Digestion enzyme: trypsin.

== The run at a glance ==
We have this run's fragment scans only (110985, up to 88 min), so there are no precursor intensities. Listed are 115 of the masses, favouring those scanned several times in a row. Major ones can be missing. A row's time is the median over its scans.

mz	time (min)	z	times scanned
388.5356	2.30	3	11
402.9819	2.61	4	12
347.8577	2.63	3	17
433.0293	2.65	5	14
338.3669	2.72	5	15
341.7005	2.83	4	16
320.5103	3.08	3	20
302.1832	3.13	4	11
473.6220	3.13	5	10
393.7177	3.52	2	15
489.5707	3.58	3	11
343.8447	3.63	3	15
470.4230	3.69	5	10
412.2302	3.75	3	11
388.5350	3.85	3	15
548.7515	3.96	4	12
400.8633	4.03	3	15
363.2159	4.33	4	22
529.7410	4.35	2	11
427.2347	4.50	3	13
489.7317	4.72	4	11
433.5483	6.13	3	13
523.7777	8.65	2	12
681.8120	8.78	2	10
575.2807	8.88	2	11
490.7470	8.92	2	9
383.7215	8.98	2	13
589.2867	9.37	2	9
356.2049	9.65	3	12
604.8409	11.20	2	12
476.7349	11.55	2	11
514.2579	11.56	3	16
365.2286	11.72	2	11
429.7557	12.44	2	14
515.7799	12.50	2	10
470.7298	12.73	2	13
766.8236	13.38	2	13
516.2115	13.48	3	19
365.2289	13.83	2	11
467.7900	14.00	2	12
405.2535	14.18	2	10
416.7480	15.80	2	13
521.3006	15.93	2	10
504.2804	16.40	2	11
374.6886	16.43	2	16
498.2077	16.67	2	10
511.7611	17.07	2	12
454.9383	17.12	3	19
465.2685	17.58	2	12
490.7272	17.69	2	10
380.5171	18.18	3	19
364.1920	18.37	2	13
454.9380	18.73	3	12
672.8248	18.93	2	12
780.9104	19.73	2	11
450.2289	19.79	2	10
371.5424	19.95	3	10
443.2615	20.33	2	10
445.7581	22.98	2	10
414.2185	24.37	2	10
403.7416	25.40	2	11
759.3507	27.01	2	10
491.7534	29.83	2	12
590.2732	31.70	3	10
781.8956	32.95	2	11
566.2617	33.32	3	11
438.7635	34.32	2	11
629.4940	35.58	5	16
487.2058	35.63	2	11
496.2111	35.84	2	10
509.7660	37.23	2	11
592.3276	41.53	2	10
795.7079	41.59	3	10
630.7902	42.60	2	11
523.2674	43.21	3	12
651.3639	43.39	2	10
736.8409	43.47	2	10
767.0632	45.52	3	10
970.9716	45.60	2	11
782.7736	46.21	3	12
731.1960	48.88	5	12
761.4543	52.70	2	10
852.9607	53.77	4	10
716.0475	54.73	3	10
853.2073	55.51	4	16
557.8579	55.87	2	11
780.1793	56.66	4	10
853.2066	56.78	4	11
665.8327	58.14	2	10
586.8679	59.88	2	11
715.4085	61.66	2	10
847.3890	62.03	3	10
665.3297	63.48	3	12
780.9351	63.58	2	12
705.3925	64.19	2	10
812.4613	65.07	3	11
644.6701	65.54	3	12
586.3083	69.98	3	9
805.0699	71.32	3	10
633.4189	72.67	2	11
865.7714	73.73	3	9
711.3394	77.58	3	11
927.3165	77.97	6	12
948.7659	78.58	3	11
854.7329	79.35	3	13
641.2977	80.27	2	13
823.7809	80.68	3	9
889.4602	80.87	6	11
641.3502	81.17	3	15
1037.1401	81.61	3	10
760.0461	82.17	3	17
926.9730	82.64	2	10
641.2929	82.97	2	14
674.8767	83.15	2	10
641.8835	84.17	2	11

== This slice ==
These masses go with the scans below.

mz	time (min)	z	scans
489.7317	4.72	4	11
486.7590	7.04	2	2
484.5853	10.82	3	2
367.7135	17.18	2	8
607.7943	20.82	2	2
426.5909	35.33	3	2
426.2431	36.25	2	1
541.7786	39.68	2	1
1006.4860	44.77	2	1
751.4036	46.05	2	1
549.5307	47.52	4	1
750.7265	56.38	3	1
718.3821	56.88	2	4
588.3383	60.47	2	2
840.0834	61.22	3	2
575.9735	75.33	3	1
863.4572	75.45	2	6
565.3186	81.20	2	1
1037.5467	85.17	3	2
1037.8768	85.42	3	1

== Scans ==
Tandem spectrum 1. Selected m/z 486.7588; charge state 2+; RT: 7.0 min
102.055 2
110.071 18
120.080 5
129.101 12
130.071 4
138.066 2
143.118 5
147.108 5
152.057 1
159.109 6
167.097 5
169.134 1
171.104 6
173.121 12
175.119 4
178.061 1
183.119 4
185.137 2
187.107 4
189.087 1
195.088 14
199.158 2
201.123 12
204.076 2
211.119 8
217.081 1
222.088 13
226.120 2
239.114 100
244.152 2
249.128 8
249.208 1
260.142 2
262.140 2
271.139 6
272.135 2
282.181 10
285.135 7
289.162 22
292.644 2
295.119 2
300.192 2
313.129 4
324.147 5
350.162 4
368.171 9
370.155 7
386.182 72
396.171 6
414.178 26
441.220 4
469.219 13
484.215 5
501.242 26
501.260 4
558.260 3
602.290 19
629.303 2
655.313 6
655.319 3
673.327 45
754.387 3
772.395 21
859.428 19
Interpreted peaks: [(175.119, "y1 +R"), (289.162, "y2 +N"), (501.242, "y4 +PD"), (602.290, "y5 +T"), (673.327, "y6 +A"), (772.395, "y7 +V"), (859.428, "y8 +S"), (201.123, "b2 +LS"), (300.192, "b3 +V"), (272.135, "y2-NH3"), (386.182, "y3-H2O"), (484.215, "y4-NH3"), (292.644, "y5-H2O^2+"), (655.313, "y6-H2O"), (754.387, "y7-H2O"), (282.181, "b3-H2O"), (187.107, "internal SV")]
Candidates:
* LSVATPDNR - 99%

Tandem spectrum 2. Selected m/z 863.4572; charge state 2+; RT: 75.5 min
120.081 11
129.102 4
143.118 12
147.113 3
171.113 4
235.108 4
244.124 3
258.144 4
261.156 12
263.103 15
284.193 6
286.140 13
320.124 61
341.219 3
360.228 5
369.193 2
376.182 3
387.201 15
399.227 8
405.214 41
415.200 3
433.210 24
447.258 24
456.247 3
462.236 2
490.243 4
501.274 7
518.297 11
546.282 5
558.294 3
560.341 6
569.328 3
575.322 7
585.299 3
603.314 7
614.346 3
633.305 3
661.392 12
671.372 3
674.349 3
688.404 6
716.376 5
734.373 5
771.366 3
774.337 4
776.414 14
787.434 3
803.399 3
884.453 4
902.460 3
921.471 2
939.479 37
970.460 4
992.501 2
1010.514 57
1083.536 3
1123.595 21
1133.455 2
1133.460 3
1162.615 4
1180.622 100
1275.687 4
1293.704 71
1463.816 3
Interpreted peaks: [(147.113, "y1 +K"), (261.156, "y2 +N"), (360.228, "y3 +V"), (447.258, "y4 +S"), (560.341, "y5 +I"), (661.392, "y6 +T"), (776.414, "y7 +D"), (939.479, "y8 +Y"), (1010.514, "y9 +A"), (1123.595, "y10 +L"), (1180.622, "y11 +G"), (1293.704, "y12 +L"), (1463.816, "y14 +GI"), (263.103, "b2 +FD"), (320.124, "b3 +G"), (433.210, "b4 +I"), (603.314, "b6 +LG"), (787.434, "b8 +LA"), (129.102, "y1-H2O"), (921.471, "y8-H2O"), (992.501, "y9-H2O"), (1162.615, "y11-H2O"), (1275.687, "y12-H2O"), (415.200, "b4-H2O"), (585.299, "b6-H2O"), (235.108, "a2"), (405.214, "a4"), (575.322, "a6"), (143.118, "internal GI-CO"), (171.113, "internal GI"), (286.140, "internal DGI"), (341.219, "internal GILG"), (399.227, "internal DGIL"), (120.081, "imm F")]
Candidates:
* FDGILGLAYDTISVNK - 99%

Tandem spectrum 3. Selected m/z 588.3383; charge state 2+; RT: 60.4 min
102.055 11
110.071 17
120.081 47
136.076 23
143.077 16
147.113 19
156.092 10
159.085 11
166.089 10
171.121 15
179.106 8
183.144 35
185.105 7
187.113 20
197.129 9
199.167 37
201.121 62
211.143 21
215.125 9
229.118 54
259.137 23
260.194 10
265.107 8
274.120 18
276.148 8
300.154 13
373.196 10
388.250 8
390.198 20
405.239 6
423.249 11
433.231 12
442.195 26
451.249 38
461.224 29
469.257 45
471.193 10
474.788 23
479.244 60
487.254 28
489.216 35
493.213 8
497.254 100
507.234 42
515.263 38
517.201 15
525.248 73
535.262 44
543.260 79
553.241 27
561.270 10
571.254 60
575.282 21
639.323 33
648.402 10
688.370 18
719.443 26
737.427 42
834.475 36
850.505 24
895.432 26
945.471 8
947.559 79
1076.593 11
Interpreted peaks: [(147.113, "y1 +K"), (260.194, "y2 +I"), (388.250, "y3 +Q"), (648.402, "y5 +LF"), (719.443, "y6 +A"), (834.475, "y7 +D"), (947.559, "y8 +L"), (1076.593, "y9 +E"), (229.118, "b2 +VE"), (201.121, "a2"), (300.154, "internal LDA"), (102.055, "imm E"), (120.081, "imm F")]
Candidates:
* VELDALFQIK - 99%

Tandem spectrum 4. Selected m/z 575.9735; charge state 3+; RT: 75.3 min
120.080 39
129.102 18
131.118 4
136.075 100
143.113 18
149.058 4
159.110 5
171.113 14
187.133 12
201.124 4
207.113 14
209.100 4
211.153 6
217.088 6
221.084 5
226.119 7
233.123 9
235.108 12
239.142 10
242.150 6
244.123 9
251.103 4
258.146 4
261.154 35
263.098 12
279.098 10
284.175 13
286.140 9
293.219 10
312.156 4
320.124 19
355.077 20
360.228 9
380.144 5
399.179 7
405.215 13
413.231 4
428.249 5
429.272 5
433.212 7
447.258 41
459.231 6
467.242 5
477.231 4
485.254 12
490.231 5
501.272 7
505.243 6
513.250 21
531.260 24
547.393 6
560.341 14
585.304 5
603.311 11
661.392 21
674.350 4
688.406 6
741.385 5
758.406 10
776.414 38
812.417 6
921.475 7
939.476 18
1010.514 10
Same neutral mass as scan 2, in a different charge state and at about the same time. Shared peaks include that scan's y2, y3, y4, y5, y6, y7, y8 and y9.
Interpreted peaks: [(261.154, "y2 +NK"), (360.228, "y3 +V"), (447.258, "y4 +S"), (560.341, "y5 +I"), (661.392, "y6 +T"), (776.414, "y7 +D"), (939.476, "y8 +Y"), (1010.514, "y9 +A"), (263.098, "b2 +FD"), (320.124, "b3 +G"), (433.212, "b4 +I"), (603.311, "b6 +LG"), (129.102, "y1-H2O"), (758.406, "y7-H2O"), (921.475, "y8-H2O"), (585.304, "b6-H2O"), (235.108, "a2"), (405.215, "a4"), (171.113, "internal GI"), (201.124, "internal IS"), (242.150, "internal GLA"), (251.103, "internal YD-CO"), (279.098, "internal YD"), (286.140, "internal DGI"), (380.144, "internal YDT"), (120.080, "imm F"), (136.075, "imm Y")]
Candidates:
* FDGILGLAYDTISVNK - 99%

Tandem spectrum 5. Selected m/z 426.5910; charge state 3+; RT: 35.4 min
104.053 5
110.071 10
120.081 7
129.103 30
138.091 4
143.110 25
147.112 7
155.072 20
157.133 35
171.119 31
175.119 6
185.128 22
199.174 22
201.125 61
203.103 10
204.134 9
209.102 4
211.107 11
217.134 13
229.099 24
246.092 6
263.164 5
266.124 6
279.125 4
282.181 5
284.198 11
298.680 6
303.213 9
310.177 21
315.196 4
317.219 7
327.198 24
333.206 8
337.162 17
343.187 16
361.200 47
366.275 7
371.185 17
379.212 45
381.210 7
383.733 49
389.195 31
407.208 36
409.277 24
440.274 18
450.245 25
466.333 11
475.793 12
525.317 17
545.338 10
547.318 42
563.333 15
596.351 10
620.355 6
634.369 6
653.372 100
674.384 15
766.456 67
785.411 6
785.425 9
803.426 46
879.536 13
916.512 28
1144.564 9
Interpreted peaks: [(147.112, "y1 +K"), (204.134, "y2 +G"), (317.219, "y3 +L"), (525.317, "y5 +HA"), (263.164, "y5^2+"), (596.351, "y6 +A"), (298.680, "y6^2+"), (653.372, "y7 +G"), (766.456, "y8 +L"), (383.733, "y8^2+"), (879.536, "y9 +L"), (440.274, "y9^2+"), (475.793, "y10^2+ +A"), (129.103, "y1-H2O"), (211.107, "b2-H2O"), (310.177, "b3-H2O"), (381.210, "b4-H2O"), (201.125, "a2"), (266.124, "internal GAH"), (284.198, "internal VAL"), (337.162, "internal GAHA"), (379.212, "internal LGAH"), (110.071, "imm H")]
Candidates:
* EVVALLGAHALGK - 99%

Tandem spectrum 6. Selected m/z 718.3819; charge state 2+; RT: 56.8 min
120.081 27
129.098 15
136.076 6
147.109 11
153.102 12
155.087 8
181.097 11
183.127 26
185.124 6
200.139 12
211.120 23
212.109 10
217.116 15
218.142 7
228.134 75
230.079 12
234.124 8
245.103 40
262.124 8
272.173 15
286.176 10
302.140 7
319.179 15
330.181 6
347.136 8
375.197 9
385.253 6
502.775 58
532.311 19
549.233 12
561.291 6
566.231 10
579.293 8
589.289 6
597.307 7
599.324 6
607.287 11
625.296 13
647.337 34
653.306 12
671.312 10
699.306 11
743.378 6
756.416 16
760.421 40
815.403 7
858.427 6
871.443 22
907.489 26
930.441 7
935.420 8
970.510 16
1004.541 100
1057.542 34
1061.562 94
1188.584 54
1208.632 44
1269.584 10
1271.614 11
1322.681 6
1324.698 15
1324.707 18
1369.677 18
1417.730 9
Interpreted peaks: [(532.311, "y5"), (647.337, "y6 +D"), (760.421, "y7 +L"), (907.489, "y8 +F"), (1004.541, "y9 +P"), (502.775, "y9^2+"), (1061.562, "y10 +G"), (1208.632, "y11 +F"), (1322.681, "y12 +N"), (228.134, "b2 +LN"), (200.139, "a2"), (230.079, "internal DN"), (120.081, "imm F")]
Candidates:
* LNFGPFLDNVTAK - 99%

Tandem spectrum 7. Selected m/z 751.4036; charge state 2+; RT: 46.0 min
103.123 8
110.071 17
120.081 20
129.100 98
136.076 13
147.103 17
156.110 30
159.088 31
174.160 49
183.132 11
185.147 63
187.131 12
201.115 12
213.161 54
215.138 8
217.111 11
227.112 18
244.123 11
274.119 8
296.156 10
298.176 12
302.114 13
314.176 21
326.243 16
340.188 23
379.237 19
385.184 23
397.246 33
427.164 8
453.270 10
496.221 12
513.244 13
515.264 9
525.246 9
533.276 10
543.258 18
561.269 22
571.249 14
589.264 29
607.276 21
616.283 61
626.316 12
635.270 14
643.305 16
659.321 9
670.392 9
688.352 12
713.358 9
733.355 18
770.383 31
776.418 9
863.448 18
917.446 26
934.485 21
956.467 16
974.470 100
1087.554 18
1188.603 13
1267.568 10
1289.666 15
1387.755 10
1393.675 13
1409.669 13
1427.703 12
Interpreted peaks: [(385.184, "y4"), (513.244, "y5 +Q"), (626.316, "y6 +L"), (713.358, "y7 +S"), (770.383, "y8 +G"), (917.446, "y9 +F"), (974.470, "y10 +G"), (1087.554, "y11 +I"), (1188.603, "y12 +T"), (1289.666, "y13 +T"), (213.161, "b2 +LV"), (496.221, "y5-NH3"), (956.467, "y10-H2O"), (397.246, "b4-H2O"), (110.071, "imm H"), (120.081, "imm F")]
Candidates:
* LVTTIGFGSLQAGTH - 99%

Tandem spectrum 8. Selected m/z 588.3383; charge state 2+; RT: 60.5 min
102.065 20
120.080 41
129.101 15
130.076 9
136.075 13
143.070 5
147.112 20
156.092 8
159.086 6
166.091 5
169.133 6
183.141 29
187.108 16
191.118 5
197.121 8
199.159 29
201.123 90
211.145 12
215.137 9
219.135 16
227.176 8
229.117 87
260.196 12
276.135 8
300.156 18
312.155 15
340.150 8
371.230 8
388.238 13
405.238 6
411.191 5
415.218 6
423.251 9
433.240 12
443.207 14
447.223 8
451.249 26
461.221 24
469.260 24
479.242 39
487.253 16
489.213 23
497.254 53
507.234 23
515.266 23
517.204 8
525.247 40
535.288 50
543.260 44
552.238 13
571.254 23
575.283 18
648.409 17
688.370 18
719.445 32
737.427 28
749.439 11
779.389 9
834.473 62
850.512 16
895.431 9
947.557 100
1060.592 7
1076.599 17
The same precursor as scan 3 and at about the same time. Recurring here: scan 3's b2, y1, y2, y5, y6, y7, y8 and y9.
Interpreted peaks: [(147.112, "y1 +K"), (260.196, "y2 +I"), (648.409, "y5 +LFQ"), (719.445, "y6 +A"), (834.473, "y7 +D"), (947.557, "y8 +L"), (1076.599, "y9 +E"), (229.117, "b2 +VE"), (129.101, "y1-H2O"), (371.230, "y3-NH3"), (201.123, "a2"), (300.156, "internal LDA"), (447.223, "internal DALF"), (120.080, "imm F")]
Candidates:
* VELDALFQIK - 99%

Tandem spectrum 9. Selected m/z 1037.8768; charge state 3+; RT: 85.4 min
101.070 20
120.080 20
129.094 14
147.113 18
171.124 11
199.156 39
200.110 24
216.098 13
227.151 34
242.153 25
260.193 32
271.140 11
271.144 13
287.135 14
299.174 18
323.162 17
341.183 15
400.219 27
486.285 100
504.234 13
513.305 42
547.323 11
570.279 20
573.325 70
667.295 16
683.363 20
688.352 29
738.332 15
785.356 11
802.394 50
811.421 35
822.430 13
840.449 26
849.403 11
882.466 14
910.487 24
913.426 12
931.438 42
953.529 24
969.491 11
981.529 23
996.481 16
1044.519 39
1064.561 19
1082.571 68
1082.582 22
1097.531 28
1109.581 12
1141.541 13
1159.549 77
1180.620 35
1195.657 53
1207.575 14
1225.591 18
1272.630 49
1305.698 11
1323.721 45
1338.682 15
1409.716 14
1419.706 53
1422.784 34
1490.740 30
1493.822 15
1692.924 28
Interpreted peaks: [(147.113, "y1 +K"), (260.193, "y2 +L"), (573.325, "y5 +SPE"), (688.352, "y6 +N[Deamidated]"), (802.394, "y7 +N"), (931.438, "y8 +E"), (1044.519, "y9 +L"), (1159.549, "y10 +D"), (1272.630, "y11 +I"), (1419.706, "y12 +F"), (1490.740, "y13 +A"), (513.305, "b5"), (840.449, "b8 +PTE"), (953.529, "b9 +L"), (1082.571, "b10 +E"), (1195.657, "b11 +L"), (1323.721, "b12 +Q"), (1422.784, "b13 +V"), (1493.822, "b14 +A"), (1692.924, "b16 +QA"), (913.426, "y8-H2O"), (1141.541, "y10-H2O"), (822.430, "b8-H2O"), (1064.561, "b10-H2O"), (1305.698, "b12-H2O"), (216.098, "internal SQ"), (271.140, "internal AQA"), (287.135, "internal SQA"), (299.174, "internal QVA"), (400.219, "internal LSQA"), (570.279, "internal PTELE"), (683.363, "internal PTELEL"), (101.070, "imm Q"), (120.080, "imm F")]
Candidates:
* ILSQAPTELELQVAQAFIDLENN[Deamidated]SPELK - 95%

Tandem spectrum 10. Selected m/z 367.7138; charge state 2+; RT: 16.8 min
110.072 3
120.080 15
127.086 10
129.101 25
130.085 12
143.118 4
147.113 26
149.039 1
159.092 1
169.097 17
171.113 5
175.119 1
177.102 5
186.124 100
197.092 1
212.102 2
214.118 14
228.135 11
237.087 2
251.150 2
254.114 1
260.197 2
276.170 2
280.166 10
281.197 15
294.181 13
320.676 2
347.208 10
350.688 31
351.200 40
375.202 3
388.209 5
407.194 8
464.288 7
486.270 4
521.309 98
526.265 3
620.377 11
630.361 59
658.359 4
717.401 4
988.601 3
Interpreted peaks: [(147.113, "y1 +K"), (294.181, "y2 +F"), (351.200, "y3 +G"), (464.288, "y4 +L"), (521.309, "y5 +G"), (620.377, "y6 +V"), (214.118, "b2 +NV"), (129.101, "y1-H2O"), (130.085, "y1-NH3"), (276.170, "y2-H2O"), (197.092, "b2-NH3"), (254.114, "b3-NH3"), (186.124, "a2"), (143.118, "internal GL-CO"), (171.113, "internal GL"), (228.135, "internal GLG"), (375.202, "internal GLGF"), (120.080, "imm F")]
Candidates:
* NVGLGFK - 99%

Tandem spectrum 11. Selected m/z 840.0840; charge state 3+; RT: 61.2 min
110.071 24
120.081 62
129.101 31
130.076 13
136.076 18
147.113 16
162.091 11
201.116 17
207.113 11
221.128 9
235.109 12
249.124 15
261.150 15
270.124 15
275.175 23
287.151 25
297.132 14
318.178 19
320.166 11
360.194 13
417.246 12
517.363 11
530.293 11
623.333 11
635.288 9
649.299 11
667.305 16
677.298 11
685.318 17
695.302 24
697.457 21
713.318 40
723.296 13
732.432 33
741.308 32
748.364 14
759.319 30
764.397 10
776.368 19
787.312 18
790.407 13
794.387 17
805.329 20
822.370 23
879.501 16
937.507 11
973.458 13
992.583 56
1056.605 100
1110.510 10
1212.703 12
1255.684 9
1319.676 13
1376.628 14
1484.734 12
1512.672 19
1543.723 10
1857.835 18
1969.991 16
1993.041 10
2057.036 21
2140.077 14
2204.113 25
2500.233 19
Interpreted peaks: [(147.113, "y1 +K"), (318.178, "y3 +GN"), (417.246, "y4 +V"), (764.397, "y14^2+"), (1969.991, "y18"), (2057.036, "y19 +S"), (2204.113, "y20 +F"), (129.101, "y1-H2O"), (1255.684, "y12-CH4SO"), (1993.041, "y19-CH4SO"), (297.132, "b2-H2O"), (973.458, "b8-H2O"), (1110.510, "b9-H2O"), (635.288, "b11-NH3^2+"), (1857.835, "b16-H2O"), (287.151, "a2"), (360.194, "internal VM[Oxidation]L"), (110.071, "imm H"), (120.081, "imm F")]
Candidates:
* QWFSTVNQHASEDVVM[Oxidation]LLVGNK - 90%

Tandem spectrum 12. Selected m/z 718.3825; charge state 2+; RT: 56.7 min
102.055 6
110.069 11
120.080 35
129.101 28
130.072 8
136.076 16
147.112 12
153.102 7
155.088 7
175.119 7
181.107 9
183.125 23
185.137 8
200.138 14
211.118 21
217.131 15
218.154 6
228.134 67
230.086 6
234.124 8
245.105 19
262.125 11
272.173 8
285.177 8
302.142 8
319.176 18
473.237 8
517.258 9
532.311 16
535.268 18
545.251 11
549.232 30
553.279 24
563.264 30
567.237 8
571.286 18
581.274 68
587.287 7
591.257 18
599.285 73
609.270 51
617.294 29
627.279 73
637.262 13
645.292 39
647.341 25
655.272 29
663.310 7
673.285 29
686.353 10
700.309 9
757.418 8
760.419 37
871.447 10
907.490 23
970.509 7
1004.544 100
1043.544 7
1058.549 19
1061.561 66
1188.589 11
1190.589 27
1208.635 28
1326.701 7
Same precursor as scan 6 and at about the same time. Shared peaks include scan 6's b2, y5, y6, y7, y8, y9, y10 and y11.
Interpreted peaks: [(147.112, "y1 +K"), (218.154, "y2 +A"), (532.311, "y5 +NVT"), (647.341, "y6 +D"), (760.419, "y7 +L"), (907.490, "y8 +F"), (1004.544, "y9 +P"), (1061.561, "y10 +G"), (1208.635, "y11 +F"), (228.134, "b2 +LN"), (1043.544, "y10-H2O"), (200.138, "a2"), (473.237, "internal PFLD"), (587.287, "internal PFLDN"), (686.353, "internal PFLDNV"), (120.080, "imm F")]
Candidates:
* LNFGPFLDNVTAK - 99%

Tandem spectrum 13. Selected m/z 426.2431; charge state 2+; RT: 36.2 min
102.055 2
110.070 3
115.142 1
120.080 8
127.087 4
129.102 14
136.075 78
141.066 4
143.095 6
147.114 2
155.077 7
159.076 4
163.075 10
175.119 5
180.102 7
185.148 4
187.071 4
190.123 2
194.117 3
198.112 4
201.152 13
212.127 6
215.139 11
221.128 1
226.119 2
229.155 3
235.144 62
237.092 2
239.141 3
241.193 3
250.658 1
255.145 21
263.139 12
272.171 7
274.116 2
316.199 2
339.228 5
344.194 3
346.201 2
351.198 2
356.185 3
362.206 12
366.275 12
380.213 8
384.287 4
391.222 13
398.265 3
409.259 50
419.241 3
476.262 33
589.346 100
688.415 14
Interpreted peaks: [(175.119, "y1 +R"), (272.171, "y2 +P"), (419.241, "y3 +F"), (476.262, "y4 +G"), (589.346, "y5 +L"), (688.415, "y6 +V"), (263.139, "b2 +YV"), (255.145, "y2-NH3"), (235.144, "a2"), (120.080, "imm F"), (136.075, "imm Y")]
Candidates:
* YVLGFPR - 99%

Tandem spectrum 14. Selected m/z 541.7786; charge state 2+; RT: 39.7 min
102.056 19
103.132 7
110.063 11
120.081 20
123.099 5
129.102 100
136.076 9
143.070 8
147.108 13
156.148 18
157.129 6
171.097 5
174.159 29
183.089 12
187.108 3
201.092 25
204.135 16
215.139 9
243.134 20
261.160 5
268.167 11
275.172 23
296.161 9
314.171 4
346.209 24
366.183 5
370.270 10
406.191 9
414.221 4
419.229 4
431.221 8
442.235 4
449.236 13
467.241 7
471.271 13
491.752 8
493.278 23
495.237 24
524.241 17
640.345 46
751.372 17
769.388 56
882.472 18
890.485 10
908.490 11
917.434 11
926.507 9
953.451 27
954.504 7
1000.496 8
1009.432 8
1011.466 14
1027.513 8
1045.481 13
Interpreted peaks: [(204.135, "y2 +GK"), (275.172, "y3 +A"), (346.209, "y4 +A"), (493.278, "y5 +F"), (640.345, "y6 +F"), (769.388, "y7 +E"), (882.472, "y8 +I"), (314.171, "b3 +EAI"), (129.102, "y1-H2O"), (187.108, "y2-NH3"), (751.372, "y7-H2O"), (296.161, "b3-H2O"), (102.056, "a1"), (366.183, "internal FFA"), (120.081, "imm F")]
Candidates:
* EAIEFFAAGK - 99%

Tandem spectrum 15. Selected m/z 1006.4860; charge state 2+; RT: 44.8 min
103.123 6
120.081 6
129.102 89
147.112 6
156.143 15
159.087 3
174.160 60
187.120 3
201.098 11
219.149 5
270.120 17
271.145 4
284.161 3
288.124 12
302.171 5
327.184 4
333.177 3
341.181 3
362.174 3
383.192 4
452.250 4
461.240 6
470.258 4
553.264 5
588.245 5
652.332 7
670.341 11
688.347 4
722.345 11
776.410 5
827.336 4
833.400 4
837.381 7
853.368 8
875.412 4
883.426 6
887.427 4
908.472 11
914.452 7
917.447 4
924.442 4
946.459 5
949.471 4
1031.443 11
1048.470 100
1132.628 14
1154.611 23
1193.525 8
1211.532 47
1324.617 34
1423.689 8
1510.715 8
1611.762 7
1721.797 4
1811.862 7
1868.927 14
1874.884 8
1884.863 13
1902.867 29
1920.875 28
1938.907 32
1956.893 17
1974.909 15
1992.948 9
Interpreted peaks: [(147.112, "y1 +K"), (333.177, "y3 +EG"), (461.240, "y4 +Q"), (722.345, "y6 +NF"), (837.381, "y7 +D"), (1048.470, "y9 +PN"), (1211.532, "y10 +Y"), (1324.617, "y11 +L"), (1423.689, "y12 +V"), (1510.715, "y13 +S"), (1611.762, "y14 +T"), (1811.862, "y16 +SI"), (288.124, "b3 +AES"), (688.347, "b7"), (129.102, "y1-H2O"), (1031.443, "y9-NH3"), (1193.525, "y10-H2O"), (383.192, "b4-H2O"), (670.341, "b7-H2O"), (284.161, "internal SIT-H2O"), (302.171, "internal SIT"), (588.245, "internal PNDNF"), (120.081, "imm F")]
Candidates:
* AESITSVLYPNDNFQEGK - 99%

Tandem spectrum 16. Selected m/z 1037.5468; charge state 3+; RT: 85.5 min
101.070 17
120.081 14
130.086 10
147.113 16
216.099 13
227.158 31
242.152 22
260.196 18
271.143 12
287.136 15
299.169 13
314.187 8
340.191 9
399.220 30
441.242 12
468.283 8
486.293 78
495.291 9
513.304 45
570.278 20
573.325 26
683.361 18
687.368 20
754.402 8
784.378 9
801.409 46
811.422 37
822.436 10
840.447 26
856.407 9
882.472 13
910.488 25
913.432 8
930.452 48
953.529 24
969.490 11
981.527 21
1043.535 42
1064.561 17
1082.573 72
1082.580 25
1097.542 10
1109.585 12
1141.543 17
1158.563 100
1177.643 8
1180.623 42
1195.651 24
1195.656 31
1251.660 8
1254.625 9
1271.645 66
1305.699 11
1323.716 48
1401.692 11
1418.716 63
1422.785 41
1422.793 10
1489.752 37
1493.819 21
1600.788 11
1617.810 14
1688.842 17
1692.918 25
Against scan 9, this peptide measures about 0.99 Da lighter. Recurring here: that scan's b11, b12, b13, b14, b16, y1, y2 and y5. Moved by the same mass: that scan's y6 to 687.368, y7 to 801.409, y8 to 930.452, y9 to 1043.535, y10 to 1158.563.
Interpreted peaks: [(147.113, "y1 +K"), (260.196, "y2 +L"), (486.293, "y4 +PE"), (573.325, "y5 +S"), (687.368, "y6 +N"), (801.409, "y7 +N"), (930.452, "y8 +E"), (1043.535, "y9 +L"), (1158.563, "y10 +D"), (1271.645, "y11 +I"), (1418.716, "y12 +F"), (1489.752, "y13 +A"), (1617.810, "y14 +Q"), (1688.842, "y15 +A"), (513.304, "b5"), (840.447, "b8 +PTE"), (953.529, "b9 +L"), (1082.573, "b10 +E"), (1195.656, "b11 +L"), (1323.716, "b12 +Q"), (1422.785, "b13 +V"), (1493.819, "b14 +A"), (1692.918, "b16 +QA"), (130.086, "y1-NH3"), (468.283, "y4-H2O"), (784.378, "y7-NH3"), (913.432, "y8-NH3"), (1141.543, "y10-NH3"), (1254.625, "y11-NH3"), (1401.692, "y12-NH3"), (1600.788, "y14-NH3"), (495.291, "b5-H2O"), (822.436, "b8-H2O"), (1064.561, "b10-H2O"), (1177.643, "b11-H2O"), (1305.699, "b12-H2O"), (216.099, "internal SQ"), (242.152, "internal LQ"), (287.136, "internal SQA"), (299.169, "internal QVA"), (570.278, "internal PTELE"), (683.361, "internal PTELEL"), (101.070, "imm Q"), (120.081, "imm F")]
Candidates:
* ILSQAPTELELQVAQAFIDLENNSPELK - 99%

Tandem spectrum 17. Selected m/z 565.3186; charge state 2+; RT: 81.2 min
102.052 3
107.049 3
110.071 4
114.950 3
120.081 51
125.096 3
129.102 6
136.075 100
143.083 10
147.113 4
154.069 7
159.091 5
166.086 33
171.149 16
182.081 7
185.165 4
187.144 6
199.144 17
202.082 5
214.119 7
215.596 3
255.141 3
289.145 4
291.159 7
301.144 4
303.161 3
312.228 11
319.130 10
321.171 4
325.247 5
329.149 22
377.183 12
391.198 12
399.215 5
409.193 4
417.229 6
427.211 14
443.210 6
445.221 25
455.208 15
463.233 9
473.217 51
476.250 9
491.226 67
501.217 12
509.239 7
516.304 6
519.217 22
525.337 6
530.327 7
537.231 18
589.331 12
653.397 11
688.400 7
Interpreted peaks: [(166.086, "y1 +F"), (329.149, "y2 +Y"), (199.144, "b2 +VV"), (312.228, "b3 +L"), (525.337, "b5 +VN"), (688.400, "b6 +Y"), (171.149, "a2"), (377.183, "internal VNY"), (391.198, "internal NYI"), (120.081, "imm F"), (136.075, "imm Y")]
Candidates:
* VVLVNYIYF - 99%

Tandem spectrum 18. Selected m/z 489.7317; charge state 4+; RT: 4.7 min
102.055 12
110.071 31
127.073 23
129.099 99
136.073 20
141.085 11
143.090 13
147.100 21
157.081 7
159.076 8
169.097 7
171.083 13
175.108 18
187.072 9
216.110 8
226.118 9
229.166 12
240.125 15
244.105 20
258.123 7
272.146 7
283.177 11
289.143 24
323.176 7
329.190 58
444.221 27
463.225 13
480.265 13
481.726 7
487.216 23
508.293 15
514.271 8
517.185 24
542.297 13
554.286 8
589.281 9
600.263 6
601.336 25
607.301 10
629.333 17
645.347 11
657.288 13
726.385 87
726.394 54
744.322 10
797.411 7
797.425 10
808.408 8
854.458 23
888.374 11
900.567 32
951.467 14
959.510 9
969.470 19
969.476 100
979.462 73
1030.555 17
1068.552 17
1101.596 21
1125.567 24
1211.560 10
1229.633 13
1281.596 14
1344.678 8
Interpreted peaks: [(329.190, "y3 +GPR"), (444.221, "y4 +D"), (629.333, "y6 +GK"), (726.385, "y7 +P"), (797.425, "y8 +A"), (854.458, "y9 +G"), (969.476, "y10 +D"), (1068.552, "y11 +V"), (1125.567, "y12 +G"), (487.216, "b5"), (600.263, "b6 +P[Oxidation]"), (657.288, "b7 +G"), (744.322, "b8 +S"), (888.374, "b10 +SG"), (951.467, "y10-H2O"), (554.286, "y12-H2O^2+"), (1281.596, "y14-H2O"), (226.118, "internal GAP"), (283.177, "internal PGK"), (102.055, "imm E")]
Candidates:
* GDKGEP[Oxidation]GSSGVDGAPGKDGPR - 75%

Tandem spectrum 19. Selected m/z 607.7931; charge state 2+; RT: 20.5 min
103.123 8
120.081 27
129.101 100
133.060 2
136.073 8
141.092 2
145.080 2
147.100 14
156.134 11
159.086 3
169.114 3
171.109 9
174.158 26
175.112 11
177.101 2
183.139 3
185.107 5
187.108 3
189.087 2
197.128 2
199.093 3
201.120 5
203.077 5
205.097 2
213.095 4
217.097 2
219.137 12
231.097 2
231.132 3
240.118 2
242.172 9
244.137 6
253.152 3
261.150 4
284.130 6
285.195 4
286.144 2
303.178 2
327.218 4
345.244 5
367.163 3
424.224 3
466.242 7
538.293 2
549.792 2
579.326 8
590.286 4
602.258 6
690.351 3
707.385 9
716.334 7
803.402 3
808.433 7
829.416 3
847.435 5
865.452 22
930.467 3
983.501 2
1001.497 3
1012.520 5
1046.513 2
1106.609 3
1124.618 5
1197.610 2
Interpreted peaks: [(303.178, "y2 +QR"), (466.242, "y3 +Y"), (579.326, "y4 +L"), (707.385, "y5 +Q"), (808.433, "y6 +T"), (865.452, "y7 +G"), (1012.520, "y8 +F"), (424.224, "y7-H2O^2+"), (120.081, "imm F")]
Candidates:
* SDFGTQLYQR - 99%

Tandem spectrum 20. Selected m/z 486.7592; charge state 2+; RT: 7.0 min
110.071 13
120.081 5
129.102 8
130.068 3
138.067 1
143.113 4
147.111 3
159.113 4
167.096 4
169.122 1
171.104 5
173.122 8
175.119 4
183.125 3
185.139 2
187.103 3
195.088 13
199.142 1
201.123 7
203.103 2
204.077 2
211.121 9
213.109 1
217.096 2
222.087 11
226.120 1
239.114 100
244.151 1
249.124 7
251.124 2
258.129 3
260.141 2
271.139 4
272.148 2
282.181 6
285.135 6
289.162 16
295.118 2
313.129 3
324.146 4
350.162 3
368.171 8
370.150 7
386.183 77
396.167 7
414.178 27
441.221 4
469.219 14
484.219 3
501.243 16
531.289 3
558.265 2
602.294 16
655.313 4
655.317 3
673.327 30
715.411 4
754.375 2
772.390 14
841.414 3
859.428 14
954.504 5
The same precursor as scan 1 and at about the same time. Shared peaks include scan 1's b2, y1, y2, y4, y5, y6, y7 and y8.
Interpreted peaks: [(175.119, "y1 +R"), (289.162, "y2 +N"), (501.243, "y4 +PD"), (251.124, "y4^2+"), (602.294, "y5 +T"), (673.327, "y6 +A"), (772.390, "y7 +V"), (859.428, "y8 +S"), (201.123, "b2 +LS"), (386.183, "y3-H2O"), (484.219, "y4-NH3"), (655.317, "y6-H2O"), (841.414, "y8-H2O"), (282.181, "b3-H2O")]
Candidates:
* LSVATPDNR - 99%

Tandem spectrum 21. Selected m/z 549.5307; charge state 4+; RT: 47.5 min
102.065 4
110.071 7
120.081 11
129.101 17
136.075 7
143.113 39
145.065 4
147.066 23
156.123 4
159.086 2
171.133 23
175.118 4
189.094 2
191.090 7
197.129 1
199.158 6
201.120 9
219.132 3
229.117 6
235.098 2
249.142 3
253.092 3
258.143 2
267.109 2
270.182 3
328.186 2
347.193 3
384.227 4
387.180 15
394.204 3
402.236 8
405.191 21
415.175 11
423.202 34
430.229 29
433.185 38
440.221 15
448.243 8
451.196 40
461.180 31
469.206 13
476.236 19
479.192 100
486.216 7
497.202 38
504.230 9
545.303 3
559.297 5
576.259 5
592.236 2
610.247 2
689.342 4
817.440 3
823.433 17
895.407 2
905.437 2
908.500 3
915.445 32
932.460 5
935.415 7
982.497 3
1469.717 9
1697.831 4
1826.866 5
Interpreted peaks: [(347.193, "y3 +AEK"), (576.259, "y5 +ND"), (689.342, "y6 +L"), (817.440, "y7 +K"), (932.460, "y8 +D"), (1469.717, "y12"), (1697.831, "y14 +VE"), (1826.866, "y15 +E"), (270.182, "b3 +GIV"), (129.101, "y1-H2O"), (258.143, "y2-H2O"), (915.445, "y8-NH3"), (110.071, "imm H")]
Candidates:
* GIVVEVEHDWVDKLNDAEK - 90%

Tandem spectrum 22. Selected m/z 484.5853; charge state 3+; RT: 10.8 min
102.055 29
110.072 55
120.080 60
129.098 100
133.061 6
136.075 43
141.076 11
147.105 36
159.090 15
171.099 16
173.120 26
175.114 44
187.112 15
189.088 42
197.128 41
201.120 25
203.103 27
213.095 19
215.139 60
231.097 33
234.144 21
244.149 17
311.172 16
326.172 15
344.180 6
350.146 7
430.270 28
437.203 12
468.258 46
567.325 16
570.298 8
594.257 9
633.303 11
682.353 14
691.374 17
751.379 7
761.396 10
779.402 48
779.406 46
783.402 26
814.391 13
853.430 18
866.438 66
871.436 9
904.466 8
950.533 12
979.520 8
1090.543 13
Interpreted peaks: [(234.144, "y2 +SK"), (430.270, "y4 +PV"), (567.325, "y5 +H"), (682.353, "y6 +D"), (779.406, "y7 +P"), (866.438, "y8 +S"), (979.520, "y9 +L"), (344.180, "b3 +ELT"), (761.396, "y7-H2O"), (1090.543, "y10-H2O"), (326.172, "b3-H2O"), (102.055, "a1"), (215.139, "a2"), (350.146, "internal PDH"), (633.303, "internal PDHPVS"), (110.072, "imm H")]
Candidates:
* ELTELSPDHPVSK - 99%

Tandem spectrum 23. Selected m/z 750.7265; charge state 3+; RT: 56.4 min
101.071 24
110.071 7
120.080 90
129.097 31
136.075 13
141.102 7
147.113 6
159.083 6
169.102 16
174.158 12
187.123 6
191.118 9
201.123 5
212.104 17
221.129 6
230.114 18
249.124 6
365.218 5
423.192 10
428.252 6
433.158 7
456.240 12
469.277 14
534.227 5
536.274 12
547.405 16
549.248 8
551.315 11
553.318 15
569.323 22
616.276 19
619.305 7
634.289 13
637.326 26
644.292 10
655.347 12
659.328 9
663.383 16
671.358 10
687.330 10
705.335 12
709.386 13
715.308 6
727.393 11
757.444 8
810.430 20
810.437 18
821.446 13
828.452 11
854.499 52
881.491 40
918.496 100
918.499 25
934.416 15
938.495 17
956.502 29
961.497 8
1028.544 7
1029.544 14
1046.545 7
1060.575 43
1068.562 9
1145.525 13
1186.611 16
Interpreted peaks: [(147.113, "y1 +K"), (423.192, "y3 +M[Oxidation]E"), (536.274, "y4 +L"), (637.326, "y5 +T"), (821.446, "y7 +AL"), (918.496, "y8 +P"), (1046.545, "y9 +Q"), (456.240, "b5"), (569.323, "b6 +L"), (727.393, "b8 +SA"), (828.452, "b9 +T"), (956.502, "b10 +Q"), (619.305, "y5-H2O"), (757.444, "y7-CH4SO"), (854.499, "y8-CH4SO"), (1028.544, "y9-H2O"), (1029.544, "y9-NH3"), (551.315, "b6-H2O"), (709.386, "b8-H2O"), (810.437, "b9-H2O"), (938.495, "b10-H2O"), (1186.611, "b12-H2O"), (428.252, "a5"), (201.123, "internal LS"), (212.104, "internal TQ-H2O"), (221.129, "internal FT-CO"), (230.114, "internal TQ"), (249.124, "internal FT"), (101.071, "imm Q"), (120.080, "imm F")]
Candidates:
* SPTGLLSATQFTQPALTLM[Oxidation]EK - 99%

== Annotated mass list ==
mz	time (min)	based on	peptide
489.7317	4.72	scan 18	GDKGEP[Oxidation]GSSGVDGAPGKDGPR (uncertain)
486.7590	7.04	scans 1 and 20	LSVATPDNR
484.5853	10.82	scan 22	ELTELSPDHPVSK
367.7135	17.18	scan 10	NVGLGFK
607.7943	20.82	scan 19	SDFGTQLYQR
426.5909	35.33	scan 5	EVVALLGAHALGK
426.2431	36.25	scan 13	YVLGFPR
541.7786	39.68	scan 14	EAIEFFAAGK
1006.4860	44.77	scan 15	AESITSVLYPNDNFQEGK
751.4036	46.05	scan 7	LVTTIGFGSLQAGTH
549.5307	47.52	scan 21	GIVVEVEHDWVDKLNDAEK
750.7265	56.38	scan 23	SPTGLLSATQFTQPALTLM[Oxidation]EK
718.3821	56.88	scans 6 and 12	LNFGPFLDNVTAK
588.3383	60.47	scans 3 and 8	VELDALFQIK
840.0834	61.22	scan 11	QWFSTVNQHASEDVVM[Oxidation]LLVGNK
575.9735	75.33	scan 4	FDGILGLAYDTISVNK
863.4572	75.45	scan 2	FDGILGLAYDTISVNK
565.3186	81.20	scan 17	VVLVNYIYF
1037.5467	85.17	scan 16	ILSQAPTELELQVAQAFIDLENNSPELK
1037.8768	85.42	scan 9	ILSQAPTELELQVAQAFIDLENN[Deamidated]SPELK